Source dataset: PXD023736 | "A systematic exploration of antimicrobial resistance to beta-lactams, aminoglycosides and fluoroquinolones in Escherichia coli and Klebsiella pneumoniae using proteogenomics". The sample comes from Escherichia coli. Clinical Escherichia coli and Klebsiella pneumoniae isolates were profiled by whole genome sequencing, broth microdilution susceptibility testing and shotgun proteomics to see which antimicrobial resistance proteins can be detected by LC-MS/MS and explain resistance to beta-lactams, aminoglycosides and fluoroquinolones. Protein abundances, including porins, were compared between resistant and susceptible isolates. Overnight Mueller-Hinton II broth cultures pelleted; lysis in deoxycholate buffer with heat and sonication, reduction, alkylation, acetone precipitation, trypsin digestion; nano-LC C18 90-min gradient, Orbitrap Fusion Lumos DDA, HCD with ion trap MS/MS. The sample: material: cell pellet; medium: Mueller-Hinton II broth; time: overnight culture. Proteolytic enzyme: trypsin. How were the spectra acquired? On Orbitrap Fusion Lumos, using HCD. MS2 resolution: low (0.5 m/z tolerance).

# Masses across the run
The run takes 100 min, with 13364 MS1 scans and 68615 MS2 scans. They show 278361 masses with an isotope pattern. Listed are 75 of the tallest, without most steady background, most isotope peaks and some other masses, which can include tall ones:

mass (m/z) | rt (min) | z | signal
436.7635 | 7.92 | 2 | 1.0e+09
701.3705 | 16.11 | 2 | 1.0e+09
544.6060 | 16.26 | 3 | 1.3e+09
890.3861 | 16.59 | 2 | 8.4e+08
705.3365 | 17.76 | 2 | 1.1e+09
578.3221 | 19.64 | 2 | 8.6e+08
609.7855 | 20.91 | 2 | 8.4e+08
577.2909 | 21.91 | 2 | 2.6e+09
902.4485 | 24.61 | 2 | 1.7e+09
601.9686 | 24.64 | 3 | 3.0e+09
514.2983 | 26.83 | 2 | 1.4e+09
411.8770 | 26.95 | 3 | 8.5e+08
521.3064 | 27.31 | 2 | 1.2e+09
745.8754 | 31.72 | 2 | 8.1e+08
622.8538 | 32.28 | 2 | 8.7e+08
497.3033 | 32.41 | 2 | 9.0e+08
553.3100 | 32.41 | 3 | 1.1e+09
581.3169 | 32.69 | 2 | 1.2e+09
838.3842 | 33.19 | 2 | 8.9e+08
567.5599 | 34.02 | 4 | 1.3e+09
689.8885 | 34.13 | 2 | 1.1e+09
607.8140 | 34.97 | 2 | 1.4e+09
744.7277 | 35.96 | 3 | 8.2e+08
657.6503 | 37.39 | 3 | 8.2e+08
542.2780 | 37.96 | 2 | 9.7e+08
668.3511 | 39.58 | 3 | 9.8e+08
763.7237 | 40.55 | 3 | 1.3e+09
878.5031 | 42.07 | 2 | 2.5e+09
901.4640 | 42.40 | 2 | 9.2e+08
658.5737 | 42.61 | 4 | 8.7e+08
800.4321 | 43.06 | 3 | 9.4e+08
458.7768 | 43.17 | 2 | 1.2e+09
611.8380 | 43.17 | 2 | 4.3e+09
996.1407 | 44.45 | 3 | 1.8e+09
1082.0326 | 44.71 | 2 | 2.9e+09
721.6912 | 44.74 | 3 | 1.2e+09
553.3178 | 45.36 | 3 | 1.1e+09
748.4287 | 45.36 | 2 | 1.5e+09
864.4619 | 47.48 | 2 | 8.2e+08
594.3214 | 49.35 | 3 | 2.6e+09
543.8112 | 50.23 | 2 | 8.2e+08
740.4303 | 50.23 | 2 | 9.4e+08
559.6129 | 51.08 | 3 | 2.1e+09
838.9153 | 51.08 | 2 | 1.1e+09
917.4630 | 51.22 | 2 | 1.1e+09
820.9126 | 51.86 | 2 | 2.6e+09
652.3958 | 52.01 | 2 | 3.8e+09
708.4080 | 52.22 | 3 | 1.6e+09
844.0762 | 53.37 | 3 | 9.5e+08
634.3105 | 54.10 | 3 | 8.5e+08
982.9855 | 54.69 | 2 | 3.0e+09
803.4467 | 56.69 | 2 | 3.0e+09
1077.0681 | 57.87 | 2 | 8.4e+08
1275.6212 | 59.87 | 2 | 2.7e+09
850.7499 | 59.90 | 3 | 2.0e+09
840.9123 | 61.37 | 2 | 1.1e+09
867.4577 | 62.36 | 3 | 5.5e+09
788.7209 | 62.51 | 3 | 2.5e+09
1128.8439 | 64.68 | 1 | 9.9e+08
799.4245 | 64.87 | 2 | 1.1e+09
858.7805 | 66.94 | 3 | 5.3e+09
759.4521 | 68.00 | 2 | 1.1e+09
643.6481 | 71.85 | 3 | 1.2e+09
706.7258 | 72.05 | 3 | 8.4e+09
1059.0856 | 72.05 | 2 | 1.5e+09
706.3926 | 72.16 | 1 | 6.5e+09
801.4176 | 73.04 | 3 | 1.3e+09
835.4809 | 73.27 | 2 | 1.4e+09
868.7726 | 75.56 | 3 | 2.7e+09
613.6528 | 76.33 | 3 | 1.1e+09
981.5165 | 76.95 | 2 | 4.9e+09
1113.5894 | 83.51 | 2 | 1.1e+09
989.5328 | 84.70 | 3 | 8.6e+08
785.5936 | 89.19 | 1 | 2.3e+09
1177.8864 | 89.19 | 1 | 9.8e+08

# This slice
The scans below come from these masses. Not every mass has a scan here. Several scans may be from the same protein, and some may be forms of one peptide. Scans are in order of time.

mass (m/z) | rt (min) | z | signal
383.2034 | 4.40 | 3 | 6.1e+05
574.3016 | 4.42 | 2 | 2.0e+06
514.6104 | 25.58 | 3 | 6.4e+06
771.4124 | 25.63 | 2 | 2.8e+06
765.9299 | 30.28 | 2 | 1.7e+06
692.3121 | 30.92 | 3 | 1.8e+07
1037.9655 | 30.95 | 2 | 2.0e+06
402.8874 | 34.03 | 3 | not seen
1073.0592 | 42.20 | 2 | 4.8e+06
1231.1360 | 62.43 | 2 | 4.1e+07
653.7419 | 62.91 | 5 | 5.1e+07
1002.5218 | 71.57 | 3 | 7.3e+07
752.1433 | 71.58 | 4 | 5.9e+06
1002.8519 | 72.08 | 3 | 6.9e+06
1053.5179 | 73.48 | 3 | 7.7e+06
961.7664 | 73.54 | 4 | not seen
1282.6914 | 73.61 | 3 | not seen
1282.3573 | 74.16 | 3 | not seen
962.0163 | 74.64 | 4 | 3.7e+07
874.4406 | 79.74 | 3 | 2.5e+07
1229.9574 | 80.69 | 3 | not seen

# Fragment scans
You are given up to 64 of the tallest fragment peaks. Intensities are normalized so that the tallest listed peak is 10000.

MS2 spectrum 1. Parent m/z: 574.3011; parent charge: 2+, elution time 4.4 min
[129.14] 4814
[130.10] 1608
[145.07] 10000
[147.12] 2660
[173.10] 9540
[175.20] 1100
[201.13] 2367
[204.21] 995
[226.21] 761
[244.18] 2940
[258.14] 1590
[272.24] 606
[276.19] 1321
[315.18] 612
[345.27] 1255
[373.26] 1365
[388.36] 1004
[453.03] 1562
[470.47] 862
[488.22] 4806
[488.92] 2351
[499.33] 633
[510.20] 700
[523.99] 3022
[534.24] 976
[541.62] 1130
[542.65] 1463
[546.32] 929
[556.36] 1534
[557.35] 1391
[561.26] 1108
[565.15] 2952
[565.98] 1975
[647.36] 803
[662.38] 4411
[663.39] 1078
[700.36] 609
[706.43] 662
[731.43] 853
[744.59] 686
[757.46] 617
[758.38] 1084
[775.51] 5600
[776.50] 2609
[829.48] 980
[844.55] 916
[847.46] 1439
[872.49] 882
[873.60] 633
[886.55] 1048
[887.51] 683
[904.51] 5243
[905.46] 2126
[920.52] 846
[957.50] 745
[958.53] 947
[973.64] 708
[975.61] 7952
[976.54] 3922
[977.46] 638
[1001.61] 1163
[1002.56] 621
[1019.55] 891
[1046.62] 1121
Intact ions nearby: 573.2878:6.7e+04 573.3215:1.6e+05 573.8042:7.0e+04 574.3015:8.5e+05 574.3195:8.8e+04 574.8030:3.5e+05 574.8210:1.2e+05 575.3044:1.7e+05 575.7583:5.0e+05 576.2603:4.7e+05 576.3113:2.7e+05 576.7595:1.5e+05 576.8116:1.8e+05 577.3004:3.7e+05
Peak assignments:
147.12,y1
276.19,y2
561.26,y4
662.38,y5
775.51,y6
388.36,y6++
904.51,y7
453.03,y7++
975.61,y8
488.22,y8++
1046.62,y9
523.99,y9++
173.10,b2
244.18,b3
373.26,b4
872.49,b8
1001.61,b9
129.14,y1-H2O
258.14,y2-H2O
757.46,y6-H2O
957.50,y8-H2O
958.53,y8-NH3
226.21,b3-H2O
145.07,a2
345.27,a4
973.64,a9
663.39,y5 13C
776.50,y6 13C
873.60,b8 13C
905.46,y7 13C
976.54,y8 13C
1002.56,b9 13C
Peptide call: TAAELTREEK
Estimated probability: 99%
Next best: nothing close

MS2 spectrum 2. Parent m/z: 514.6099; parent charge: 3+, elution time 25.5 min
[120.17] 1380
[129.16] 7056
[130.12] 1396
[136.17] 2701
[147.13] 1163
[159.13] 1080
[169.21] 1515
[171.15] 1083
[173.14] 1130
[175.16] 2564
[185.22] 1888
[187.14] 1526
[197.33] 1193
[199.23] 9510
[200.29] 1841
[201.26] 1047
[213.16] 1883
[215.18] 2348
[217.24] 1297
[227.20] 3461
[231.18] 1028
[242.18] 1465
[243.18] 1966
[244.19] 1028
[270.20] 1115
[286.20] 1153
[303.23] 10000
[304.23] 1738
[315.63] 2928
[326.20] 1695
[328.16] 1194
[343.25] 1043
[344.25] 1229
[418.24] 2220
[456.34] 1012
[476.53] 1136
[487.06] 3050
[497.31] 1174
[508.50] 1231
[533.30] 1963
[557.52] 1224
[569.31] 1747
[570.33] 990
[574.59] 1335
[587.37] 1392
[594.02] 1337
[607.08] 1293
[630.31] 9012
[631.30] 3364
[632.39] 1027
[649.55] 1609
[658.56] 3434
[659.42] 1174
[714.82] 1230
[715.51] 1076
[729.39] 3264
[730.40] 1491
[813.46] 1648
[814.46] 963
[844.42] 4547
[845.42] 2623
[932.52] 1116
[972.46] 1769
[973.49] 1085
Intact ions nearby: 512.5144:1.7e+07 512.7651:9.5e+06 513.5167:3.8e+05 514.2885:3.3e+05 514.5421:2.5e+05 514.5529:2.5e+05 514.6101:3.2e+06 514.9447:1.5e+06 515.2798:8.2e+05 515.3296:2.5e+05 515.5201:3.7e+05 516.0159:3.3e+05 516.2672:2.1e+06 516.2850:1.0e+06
Peak assignments:
175.16,y1
303.23,y2
418.24,y3
533.30,y4
630.31,y5
729.39,y6
844.42,y7
972.46,y8
487.06,y8++
594.02,y10++
658.56,y11++
714.82,y12++
227.20,b2
813.46,b7
286.20,y2-NH3
199.23,a2
328.16,a3
631.30,y5 13C
730.40,y6 13C
814.46,b7 13C
845.42,y7 13C
973.49,y8 13C
Peptide call: LLETLKDVPDDQR
Estimated probability: 99%
Next best: nothing close

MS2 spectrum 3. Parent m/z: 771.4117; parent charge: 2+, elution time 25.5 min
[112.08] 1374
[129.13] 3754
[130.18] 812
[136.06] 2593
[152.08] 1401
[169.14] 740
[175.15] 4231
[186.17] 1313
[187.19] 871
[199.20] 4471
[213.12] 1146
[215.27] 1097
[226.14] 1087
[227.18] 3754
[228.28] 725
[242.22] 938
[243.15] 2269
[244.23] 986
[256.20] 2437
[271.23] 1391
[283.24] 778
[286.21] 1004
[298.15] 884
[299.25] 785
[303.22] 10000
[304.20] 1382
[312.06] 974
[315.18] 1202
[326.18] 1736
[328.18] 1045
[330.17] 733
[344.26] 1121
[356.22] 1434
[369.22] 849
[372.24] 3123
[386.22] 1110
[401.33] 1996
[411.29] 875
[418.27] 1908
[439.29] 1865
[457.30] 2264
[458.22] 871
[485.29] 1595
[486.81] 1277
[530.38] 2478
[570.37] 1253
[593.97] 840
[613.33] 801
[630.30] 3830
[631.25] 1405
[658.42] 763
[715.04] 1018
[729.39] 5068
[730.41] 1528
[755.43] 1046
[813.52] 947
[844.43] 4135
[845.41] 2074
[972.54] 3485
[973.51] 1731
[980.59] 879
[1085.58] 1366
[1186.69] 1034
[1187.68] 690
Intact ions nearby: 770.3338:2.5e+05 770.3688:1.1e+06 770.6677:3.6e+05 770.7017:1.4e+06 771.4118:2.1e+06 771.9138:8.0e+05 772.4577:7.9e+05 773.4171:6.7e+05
The same neutral mass as scan 2, in a different charge state and at about the same time. Shared peaks include that scan's y5, y6, y7, y8, y8++, y10++, y11++ and y12++.
Peak assignments:
175.15,y1
303.22,y2
418.27,y3
630.30,y5
729.39,y6
844.43,y7
972.54,y8
486.81,y8++
1085.58,y9
1186.69,y10
593.97,y10++
658.42,y11++
715.04,y12++
227.18,b2
356.22,b3
457.30,b4
570.37,b5
813.52,b7
286.21,y2-NH3
613.33,y5-NH3
439.29,b4-H2O
199.20,a2
328.18,a3
458.22,b4 13C
631.25,y5 13C
730.41,y6 13C
845.41,y7 13C
973.51,y8 13C
1187.68,y10 13C
Peptide call: LLETLKDVPDDQR
Estimated probability: 99%
Next best: nothing close

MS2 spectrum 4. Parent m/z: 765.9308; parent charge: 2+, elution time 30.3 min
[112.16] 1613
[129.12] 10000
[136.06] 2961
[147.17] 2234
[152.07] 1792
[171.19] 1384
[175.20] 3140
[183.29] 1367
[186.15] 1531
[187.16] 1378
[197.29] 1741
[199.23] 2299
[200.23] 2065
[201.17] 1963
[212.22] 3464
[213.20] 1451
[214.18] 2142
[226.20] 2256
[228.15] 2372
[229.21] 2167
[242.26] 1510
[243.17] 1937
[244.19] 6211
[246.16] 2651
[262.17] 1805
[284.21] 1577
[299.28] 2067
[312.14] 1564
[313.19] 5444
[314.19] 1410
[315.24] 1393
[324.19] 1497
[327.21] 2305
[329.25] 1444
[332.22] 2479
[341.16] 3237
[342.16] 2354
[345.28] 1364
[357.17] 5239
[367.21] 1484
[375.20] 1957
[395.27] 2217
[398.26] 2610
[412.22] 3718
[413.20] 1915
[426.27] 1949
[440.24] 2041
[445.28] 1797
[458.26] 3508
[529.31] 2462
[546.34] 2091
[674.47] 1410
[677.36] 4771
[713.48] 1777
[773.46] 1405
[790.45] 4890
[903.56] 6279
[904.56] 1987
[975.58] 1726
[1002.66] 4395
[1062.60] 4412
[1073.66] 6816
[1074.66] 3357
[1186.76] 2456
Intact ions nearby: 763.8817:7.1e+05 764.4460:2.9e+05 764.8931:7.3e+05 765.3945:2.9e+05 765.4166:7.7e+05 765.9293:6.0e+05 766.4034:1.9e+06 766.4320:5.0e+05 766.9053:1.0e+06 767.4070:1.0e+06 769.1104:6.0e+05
Peak assignments:
175.20,y1
375.20,y3
677.36,y7
790.45,y8
903.56,y9
1002.66,y10
1073.66,y11
1186.76,y12
345.28,b3
458.26,b4
529.31,b5
445.28,y4-NH3
546.34,y5-NH3
773.46,y8-NH3
327.21,b3-H2O
440.24,b4-H2O
713.48,a7
904.56,y9 13C
1074.66,y11 13C
Peptide call: TDKIAVLLGGTSAER
Estimated probability: 99%
Next best: nothing close

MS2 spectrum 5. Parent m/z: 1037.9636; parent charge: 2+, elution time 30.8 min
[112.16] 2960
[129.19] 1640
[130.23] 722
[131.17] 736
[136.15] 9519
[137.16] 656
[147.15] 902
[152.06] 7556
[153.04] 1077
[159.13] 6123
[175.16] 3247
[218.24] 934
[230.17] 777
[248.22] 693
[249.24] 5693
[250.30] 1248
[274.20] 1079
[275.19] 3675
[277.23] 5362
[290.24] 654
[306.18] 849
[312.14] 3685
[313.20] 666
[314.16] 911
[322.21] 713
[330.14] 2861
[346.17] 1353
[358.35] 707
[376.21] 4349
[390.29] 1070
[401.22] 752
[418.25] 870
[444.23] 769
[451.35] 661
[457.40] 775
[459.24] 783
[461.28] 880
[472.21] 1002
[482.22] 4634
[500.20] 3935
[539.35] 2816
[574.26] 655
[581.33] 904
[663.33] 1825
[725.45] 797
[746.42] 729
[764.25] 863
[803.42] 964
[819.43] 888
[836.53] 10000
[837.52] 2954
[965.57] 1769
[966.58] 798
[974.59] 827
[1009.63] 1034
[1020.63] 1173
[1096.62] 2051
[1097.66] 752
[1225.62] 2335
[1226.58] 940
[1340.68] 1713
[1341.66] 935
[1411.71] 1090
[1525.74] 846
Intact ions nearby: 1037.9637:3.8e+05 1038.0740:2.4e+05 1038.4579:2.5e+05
Peak assignments:
175.16,y1
290.24,y2
418.25,y3
581.33,y4
836.53,y7
965.57,y8
1096.62,y9
1225.62,y10
1340.68,y11
1411.71,y12
1525.74,y13
277.23,b2
390.29,b3
401.22,y3-NH3
819.43,y7-NH3
249.24,a2
837.52,y7 13C
966.58,y8 13C
1097.66,y9 13C
1226.58,y10 13C
1341.66,y11 13C
Peptide call: YLLC[Carbamidomethyl]NADEMEPGTYKDR
Estimated probability: 99%
Next best: nothing close

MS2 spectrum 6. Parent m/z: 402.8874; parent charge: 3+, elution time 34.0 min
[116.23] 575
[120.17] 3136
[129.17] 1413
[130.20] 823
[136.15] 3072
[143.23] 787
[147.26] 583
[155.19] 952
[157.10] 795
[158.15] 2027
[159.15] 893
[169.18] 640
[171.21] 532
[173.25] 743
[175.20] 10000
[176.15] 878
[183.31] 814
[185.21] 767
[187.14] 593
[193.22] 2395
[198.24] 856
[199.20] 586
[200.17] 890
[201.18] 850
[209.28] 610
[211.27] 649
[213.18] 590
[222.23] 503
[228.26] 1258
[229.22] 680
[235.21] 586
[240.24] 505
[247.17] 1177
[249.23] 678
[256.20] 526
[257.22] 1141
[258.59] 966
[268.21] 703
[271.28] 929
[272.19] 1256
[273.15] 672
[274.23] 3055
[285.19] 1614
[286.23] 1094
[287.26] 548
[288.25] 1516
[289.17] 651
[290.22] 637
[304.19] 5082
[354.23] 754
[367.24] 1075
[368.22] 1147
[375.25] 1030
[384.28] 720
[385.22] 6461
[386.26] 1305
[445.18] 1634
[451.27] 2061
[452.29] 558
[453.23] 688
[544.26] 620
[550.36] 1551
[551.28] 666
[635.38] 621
Peak assignments:
175.20,y1
288.25,y2
451.27,y3
550.36,y4
285.19,b2
445.18,b3
544.26,b4
157.10,y1-H2O
158.15,y1-NH3
257.22,a2
120.17,immonium F
136.15,immonium Y
452.29,y3 13C
551.28,y4 13C
Peptide call: FHC[Carbamidomethyl]VLVYLR
Estimated probability: 95%
Next best: nothing close

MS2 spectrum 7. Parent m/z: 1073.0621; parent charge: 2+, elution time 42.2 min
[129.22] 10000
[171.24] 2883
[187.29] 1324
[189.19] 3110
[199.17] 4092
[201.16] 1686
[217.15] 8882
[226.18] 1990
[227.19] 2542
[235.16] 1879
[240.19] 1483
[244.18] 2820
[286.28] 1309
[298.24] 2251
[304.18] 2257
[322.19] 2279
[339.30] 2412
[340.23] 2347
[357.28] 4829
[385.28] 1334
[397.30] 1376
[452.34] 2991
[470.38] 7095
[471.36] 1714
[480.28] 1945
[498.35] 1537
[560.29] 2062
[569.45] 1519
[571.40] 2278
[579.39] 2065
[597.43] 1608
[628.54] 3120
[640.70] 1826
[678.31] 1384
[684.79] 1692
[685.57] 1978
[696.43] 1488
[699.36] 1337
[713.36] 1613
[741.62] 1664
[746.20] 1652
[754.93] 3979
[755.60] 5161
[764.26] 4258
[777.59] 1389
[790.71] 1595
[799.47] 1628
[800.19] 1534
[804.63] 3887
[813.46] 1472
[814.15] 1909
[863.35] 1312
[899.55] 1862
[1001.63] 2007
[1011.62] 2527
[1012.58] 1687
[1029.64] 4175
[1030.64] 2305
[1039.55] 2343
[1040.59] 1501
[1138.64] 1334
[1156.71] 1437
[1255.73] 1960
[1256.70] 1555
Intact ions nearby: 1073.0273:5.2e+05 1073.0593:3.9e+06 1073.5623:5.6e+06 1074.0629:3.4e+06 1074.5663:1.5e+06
Peak assignments:
235.16,y2
322.19,y3
357.28,b3
470.38,b4
571.40,b5
1029.64,b9
1255.73,b11
628.54,b11++
764.26,b14++
217.15,y2-H2O
304.18,y3-H2O
339.30,b3-H2O
452.34,b4-H2O
1011.62,b9-H2O
201.16,a2
1001.63,a9
777.59,y8 or a7
471.36,b4 13C
1030.64,b9 13C
1256.70,b11 13C
Peptide call: LDKITSFSHPEIGTVVVSES
Estimated probability: 99%
Next best: nothing close

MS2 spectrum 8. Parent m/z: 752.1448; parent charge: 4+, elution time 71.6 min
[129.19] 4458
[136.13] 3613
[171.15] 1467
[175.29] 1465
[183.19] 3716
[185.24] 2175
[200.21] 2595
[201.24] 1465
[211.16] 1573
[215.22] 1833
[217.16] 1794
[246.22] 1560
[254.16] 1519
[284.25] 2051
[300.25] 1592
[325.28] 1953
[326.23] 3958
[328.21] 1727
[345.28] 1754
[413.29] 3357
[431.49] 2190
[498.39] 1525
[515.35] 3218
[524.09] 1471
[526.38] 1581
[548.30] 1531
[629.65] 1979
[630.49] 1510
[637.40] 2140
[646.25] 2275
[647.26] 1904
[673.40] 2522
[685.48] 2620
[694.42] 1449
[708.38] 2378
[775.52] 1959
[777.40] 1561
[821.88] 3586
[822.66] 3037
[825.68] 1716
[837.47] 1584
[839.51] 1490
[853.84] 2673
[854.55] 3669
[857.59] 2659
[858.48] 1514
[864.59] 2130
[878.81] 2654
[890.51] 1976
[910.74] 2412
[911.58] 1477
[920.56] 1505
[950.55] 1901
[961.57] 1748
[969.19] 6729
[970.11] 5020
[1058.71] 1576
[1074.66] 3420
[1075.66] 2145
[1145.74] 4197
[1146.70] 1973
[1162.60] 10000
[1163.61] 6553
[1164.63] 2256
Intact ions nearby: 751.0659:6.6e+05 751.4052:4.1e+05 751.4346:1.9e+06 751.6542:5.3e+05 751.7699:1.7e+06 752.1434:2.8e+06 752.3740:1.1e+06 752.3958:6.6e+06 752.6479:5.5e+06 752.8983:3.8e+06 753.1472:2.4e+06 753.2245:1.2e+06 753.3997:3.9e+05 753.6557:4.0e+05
Peak assignments:
175.29,y1
637.40,y5
708.38,y6
837.47,y7
950.55,y8
1162.60,y10
920.56,y16++
969.19,y17++
821.88,y22+++
217.16,b2
673.40,b6
857.59,b8
215.22,y2-NH3
300.25,b3-H2O
413.29,b4-H2O
526.38,b5-H2O
839.51,b8-H2O
136.13,immonium Y
1163.61,y10 13C
Peptide call: TDTLLEIAVLPLDSYAKPDIEANYQGR
Estimated probability: 99%
Next best: nothing close

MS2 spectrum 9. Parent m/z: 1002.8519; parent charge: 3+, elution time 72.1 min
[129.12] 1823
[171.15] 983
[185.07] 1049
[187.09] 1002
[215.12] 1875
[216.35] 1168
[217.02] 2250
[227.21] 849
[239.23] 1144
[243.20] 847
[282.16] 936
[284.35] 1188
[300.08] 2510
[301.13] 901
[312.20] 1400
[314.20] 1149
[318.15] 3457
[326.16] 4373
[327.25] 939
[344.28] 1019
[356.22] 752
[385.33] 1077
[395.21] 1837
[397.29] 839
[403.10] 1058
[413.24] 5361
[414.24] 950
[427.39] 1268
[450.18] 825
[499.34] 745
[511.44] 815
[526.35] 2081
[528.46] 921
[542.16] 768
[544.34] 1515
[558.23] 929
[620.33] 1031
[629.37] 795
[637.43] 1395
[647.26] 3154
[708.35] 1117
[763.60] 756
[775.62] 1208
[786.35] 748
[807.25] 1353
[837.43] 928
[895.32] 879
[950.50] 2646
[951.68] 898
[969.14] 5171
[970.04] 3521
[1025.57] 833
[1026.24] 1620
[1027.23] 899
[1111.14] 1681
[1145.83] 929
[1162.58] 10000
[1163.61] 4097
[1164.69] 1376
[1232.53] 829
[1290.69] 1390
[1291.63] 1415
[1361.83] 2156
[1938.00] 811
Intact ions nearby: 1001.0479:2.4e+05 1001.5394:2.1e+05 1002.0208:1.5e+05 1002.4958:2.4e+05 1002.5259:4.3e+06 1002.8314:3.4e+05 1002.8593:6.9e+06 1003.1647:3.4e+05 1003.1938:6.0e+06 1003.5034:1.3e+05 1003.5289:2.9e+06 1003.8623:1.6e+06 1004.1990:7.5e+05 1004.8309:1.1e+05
Peak assignments: none
Peptide call: no reliable match

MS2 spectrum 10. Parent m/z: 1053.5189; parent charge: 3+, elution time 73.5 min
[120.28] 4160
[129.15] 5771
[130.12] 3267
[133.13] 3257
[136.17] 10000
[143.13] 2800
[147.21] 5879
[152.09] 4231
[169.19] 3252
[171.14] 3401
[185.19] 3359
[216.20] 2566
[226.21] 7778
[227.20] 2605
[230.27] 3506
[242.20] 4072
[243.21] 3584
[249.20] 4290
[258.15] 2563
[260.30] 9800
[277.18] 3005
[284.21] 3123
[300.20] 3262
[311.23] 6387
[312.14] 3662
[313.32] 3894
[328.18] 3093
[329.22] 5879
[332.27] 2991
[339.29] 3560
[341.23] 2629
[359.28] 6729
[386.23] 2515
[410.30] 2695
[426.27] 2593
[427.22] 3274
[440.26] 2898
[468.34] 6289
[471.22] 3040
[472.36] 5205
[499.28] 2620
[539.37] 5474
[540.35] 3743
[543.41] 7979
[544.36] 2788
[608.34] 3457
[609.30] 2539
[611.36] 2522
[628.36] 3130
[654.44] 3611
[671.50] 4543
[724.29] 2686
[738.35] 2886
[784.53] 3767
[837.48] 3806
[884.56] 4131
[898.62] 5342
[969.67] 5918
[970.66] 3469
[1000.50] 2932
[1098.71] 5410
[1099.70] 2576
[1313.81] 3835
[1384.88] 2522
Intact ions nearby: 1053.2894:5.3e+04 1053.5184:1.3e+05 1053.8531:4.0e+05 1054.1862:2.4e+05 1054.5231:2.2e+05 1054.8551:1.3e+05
Peak assignments:
147.21,y1
260.30,y2
359.28,y3
472.36,y4
543.41,y5
671.50,y6
784.53,y7
898.62,y8
969.67,y9
1098.71,y10
1313.81,y12
1384.88,y13
277.18,b2
608.34,b5
837.48,b7
1000.50,b8
738.35,b12++
129.15,y1-H2O
242.20,y2-H2O
341.23,y3-H2O
249.20,a2
120.28,immonium F
136.17,immonium Y
544.36,y5 13C
970.66,y9 13C
1099.70,y10 13C
Peptide call: YLSDETQYFC[Carbamidomethyl]PAGLEASQEANLQALVLK
Estimated probability: 99%
Next best: nothing close

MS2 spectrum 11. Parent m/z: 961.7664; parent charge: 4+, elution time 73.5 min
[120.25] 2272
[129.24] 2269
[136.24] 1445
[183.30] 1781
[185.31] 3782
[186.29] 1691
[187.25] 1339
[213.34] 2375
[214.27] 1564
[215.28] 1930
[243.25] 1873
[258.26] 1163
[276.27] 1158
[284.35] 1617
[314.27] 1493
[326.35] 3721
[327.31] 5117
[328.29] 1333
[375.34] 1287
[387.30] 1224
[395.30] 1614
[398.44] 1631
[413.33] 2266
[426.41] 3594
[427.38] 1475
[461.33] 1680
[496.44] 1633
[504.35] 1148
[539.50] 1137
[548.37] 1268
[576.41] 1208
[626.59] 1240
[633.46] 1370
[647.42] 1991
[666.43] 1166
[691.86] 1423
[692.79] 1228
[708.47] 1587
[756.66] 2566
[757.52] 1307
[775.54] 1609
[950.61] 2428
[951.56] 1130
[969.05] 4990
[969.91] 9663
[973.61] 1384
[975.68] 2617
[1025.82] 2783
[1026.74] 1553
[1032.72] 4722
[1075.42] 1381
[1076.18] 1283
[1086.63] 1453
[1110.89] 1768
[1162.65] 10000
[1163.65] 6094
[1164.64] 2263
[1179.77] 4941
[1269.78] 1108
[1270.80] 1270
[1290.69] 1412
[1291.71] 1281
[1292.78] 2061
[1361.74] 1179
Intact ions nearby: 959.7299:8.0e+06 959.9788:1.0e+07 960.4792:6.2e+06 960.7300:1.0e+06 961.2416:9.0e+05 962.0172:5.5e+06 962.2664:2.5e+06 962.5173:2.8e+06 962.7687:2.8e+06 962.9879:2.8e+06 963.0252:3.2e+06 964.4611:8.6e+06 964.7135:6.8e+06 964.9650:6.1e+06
Peak assignments:
708.47,y6
950.61,y8
1162.65,y10
1290.69,y11
1361.74,y12
969.05,y17++
1025.82,y18++
1075.42,y19++
1110.89,y20++
213.34,b2
327.31,b3
426.41,b4
539.50,b5
1269.78,b12
756.66,b14++
215.28,y2-NH3
185.31,a2
398.44,a4
136.24,immonium Y
951.56,y8 13C
1163.65,y10 13C
1291.71,y11 13C
Peptide call: VINVIN[Deamidated]GKTDTLLEIAVLPLDSYAKPDIEANYQGR
Estimated probability: 40%
Next best: another sequence or form - 60%

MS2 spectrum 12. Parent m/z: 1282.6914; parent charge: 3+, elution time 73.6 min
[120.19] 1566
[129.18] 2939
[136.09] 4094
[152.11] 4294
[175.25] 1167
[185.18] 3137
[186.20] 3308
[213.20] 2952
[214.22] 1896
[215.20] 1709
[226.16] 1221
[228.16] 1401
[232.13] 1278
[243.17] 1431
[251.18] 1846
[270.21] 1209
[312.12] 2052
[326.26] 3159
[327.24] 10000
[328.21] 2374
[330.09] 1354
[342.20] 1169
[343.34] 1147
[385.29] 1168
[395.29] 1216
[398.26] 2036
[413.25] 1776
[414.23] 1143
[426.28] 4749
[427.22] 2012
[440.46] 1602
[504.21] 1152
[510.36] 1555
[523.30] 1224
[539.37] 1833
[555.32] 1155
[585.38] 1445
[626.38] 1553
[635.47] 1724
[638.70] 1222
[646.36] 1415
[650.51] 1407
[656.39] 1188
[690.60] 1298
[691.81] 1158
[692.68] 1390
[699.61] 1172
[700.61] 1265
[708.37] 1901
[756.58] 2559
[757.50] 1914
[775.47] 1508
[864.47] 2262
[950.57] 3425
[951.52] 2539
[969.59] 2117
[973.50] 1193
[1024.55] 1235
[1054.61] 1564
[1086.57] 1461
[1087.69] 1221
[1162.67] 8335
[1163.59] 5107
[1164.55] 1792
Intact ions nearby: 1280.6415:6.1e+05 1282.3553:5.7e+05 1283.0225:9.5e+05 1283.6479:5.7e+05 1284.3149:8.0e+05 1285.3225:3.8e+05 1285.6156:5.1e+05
Peak assignments:
175.25,y1
232.13,y2
523.30,y4
951.52,y8
1163.59,y10
646.36,y11++
864.47,y15++
213.20,b2
327.24,b3
426.28,b4
539.37,b5
1054.61,b10
1162.67,b32+++
342.20,y3-H2O
185.18,a2
398.26,a4
969.59,y17++ or y26+++
136.09,immonium Y
1164.55,y10 13C
Peptide call: VINVINGKTDTLLEIAVLPLDSYAKPDIEAN[Deamidated]YQGR at M+2
Estimated probability: 45%
Next best: VINVIN[Deamidated]GKTDTLLEIAVLPLDSYAKPDIEANYQGR at M+2 - 30%; VINVINGKTDTLLEIAVLPLDSYAKPDIEANYQGR at M+3 - 15%
The extra dalton could be deamidation or an isotope peak.

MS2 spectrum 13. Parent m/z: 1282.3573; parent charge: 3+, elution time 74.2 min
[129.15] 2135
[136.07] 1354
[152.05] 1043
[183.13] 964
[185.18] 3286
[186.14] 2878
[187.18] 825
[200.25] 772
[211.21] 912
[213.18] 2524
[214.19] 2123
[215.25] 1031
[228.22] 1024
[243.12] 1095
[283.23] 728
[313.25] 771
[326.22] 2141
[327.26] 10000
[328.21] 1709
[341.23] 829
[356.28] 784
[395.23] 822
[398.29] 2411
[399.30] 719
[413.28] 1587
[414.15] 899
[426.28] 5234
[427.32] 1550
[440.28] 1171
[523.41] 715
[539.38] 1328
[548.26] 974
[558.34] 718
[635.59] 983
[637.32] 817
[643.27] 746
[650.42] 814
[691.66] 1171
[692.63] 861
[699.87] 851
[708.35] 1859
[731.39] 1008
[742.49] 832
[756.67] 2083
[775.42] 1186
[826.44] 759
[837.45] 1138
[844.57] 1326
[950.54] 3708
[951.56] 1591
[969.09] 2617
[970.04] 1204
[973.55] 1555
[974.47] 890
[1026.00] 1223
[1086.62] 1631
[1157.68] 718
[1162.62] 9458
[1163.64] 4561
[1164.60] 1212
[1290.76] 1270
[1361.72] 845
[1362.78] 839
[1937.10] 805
Peak assignments:
523.41,y4
637.32,y5
708.35,y6
837.45,y7
950.54,y8
1162.62,y10
1290.76,y11
1361.72,y12
1937.10,y17
1026.00,y18++
213.18,b2
327.26,b3
426.28,b4
539.38,b5
356.28,b7++
635.59,b12++
756.67,b14++
185.18,a2
398.29,a4
969.09,y17++ or y26+++
136.07,immonium Y
427.32,b4 13C
951.56,y8 13C
1163.64,y10 13C
1362.78,y12 13C
Peptide call: VINVIN[Deamidated]GKTDTLLEIAVLPLDSYAKPDIEANYQGR at M+1
Estimated probability: 65%
Next best: VINVINGKTDTLLEIAVLPLDSYAKPDIEANYQGR at M+2 - 25%
The extra dalton could be deamidation or an isotope peak.

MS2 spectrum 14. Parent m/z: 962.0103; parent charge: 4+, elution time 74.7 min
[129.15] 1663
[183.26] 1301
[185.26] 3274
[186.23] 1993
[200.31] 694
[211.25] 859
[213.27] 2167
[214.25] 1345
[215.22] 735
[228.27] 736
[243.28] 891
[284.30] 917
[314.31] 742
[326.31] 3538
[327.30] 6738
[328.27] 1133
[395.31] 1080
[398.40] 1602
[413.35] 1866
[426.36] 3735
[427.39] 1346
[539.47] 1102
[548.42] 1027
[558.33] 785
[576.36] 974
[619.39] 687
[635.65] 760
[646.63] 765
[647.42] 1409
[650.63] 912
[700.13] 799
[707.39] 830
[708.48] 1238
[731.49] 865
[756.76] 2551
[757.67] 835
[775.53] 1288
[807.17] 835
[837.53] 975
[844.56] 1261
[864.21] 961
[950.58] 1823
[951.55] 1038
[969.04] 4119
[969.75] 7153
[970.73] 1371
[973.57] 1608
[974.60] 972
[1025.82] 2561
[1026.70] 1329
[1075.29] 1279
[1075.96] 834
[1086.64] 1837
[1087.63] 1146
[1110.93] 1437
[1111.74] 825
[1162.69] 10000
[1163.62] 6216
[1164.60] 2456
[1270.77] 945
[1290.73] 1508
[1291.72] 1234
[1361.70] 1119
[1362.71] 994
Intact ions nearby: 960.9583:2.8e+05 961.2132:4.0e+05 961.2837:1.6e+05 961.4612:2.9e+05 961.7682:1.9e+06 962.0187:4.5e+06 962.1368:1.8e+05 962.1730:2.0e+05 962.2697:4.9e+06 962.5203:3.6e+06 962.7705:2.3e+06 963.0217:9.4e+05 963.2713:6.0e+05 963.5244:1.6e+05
Peak assignments:
708.48,y6
837.53,y7
950.58,y8
1162.69,y10
1290.73,y11
1361.70,y12
864.21,y15++
969.04,y17++
646.63,y17+++
1025.82,y18++
1075.29,y19++
1110.93,y20++
213.27,b2
327.30,b3
426.36,b4
539.47,b5
635.65,b12++
756.76,b14++
619.39,y5-H2O
185.26,a2
398.40,a4
427.39,b4 13C
951.55,y8 13C
1163.62,y10 13C
1291.72,y11 13C
1362.71,y12 13C
Peptide call: VINVIN[Deamidated]GKTDTLLEIAVLPLDSYAKPDIEANYQGR at M+1
Estimated probability: 80%
Next best: another sequence or form - 20%

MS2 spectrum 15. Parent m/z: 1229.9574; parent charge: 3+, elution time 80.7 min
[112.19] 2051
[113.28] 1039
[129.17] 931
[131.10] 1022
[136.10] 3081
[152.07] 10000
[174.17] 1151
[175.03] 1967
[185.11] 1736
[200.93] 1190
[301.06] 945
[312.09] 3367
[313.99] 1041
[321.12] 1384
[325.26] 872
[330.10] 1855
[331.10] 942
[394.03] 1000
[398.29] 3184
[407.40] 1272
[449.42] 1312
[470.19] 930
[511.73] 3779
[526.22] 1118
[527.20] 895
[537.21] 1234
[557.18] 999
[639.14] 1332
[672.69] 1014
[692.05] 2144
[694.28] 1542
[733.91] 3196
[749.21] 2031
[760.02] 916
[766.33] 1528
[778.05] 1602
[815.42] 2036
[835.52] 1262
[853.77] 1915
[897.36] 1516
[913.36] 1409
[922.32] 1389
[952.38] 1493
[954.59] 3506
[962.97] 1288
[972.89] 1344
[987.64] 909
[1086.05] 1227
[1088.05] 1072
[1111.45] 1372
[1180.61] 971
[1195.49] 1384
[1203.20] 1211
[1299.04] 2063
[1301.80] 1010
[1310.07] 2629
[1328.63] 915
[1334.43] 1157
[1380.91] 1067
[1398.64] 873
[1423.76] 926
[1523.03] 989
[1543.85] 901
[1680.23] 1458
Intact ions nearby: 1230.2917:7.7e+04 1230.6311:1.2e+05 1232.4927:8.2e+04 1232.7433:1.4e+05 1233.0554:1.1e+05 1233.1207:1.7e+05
Peak assignments: none
Peptide call: unknown

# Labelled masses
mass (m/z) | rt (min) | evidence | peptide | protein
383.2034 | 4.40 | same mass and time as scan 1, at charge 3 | TAAELTREEK | rdgB
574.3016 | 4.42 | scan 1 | TAAELTREEK | rdgB
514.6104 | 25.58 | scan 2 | LLETLKDVPDDQR | rdgB
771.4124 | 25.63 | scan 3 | LLETLKDVPDDQR | rdgB
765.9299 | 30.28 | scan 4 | TDKIAVLLGGTSAER | ddlB
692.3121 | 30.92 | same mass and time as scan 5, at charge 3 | YLLC[Carbamidomethyl]NADEMEPGTYKDR | nuoF
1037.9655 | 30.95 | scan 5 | YLLC[Carbamidomethyl]NADEMEPGTYKDR | nuoF
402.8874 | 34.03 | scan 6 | FHC[Carbamidomethyl]VLVYLR | rdgB
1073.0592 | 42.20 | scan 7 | LDKITSFSHPEIGTVVVSES | rof
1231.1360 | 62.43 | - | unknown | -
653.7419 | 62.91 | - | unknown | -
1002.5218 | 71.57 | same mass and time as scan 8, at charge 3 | TDTLLEIAVLPLDSYAKPDIEANYQGR | slp
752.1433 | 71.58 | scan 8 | TDTLLEIAVLPLDSYAKPDIEANYQGR | slp
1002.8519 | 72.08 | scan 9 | unknown | -
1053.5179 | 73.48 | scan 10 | YLSDETQYFC[Carbamidomethyl]PAGLEASQEANLQALVLK | ddlB
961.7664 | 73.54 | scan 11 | VINVIN[Deamidated]GKTDTLLEIAVLPLDSYAKPDIEANYQGR (only a guess) | slp, if the peptide is right
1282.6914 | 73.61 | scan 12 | VINVINGKTDTLLEIAVLPLDSYAKPDIEAN[Deamidated]YQGR at M+2 (uncertain) | slp
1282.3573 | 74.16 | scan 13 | VINVIN[Deamidated]GKTDTLLEIAVLPLDSYAKPDIEANYQGR at M+1 (uncertain) | slp
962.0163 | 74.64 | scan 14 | VINVIN[Deamidated]GKTDTLLEIAVLPLDSYAKPDIEANYQGR at M+1 (uncertain) | slp, if the peptide is right
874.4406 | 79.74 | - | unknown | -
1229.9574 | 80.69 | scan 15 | unknown | -

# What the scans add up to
- Scans 1, 2, 3 and 6: 3 peptides of dITP/XTP pyrophosphatase (rdgB, Q8XCU5). These scans cover residues 102-114, 118-126 and 168-177 of its 197 residues.
- Scans 4 and 10: 2 peptides of D-alanine--D-alanine ligase B (ddlB, Q8X9Y6). These scans cover residues 2-16 and 216-243 of its 306 residues.
- Scans 8, 12 and 13: 2 peptides of Outer membrane protein induced after carbon starvation (slp, A0A0H3JL10). These scans cover residues 70-104 of its 199 residues. Scans 11 and 14 may belong here too.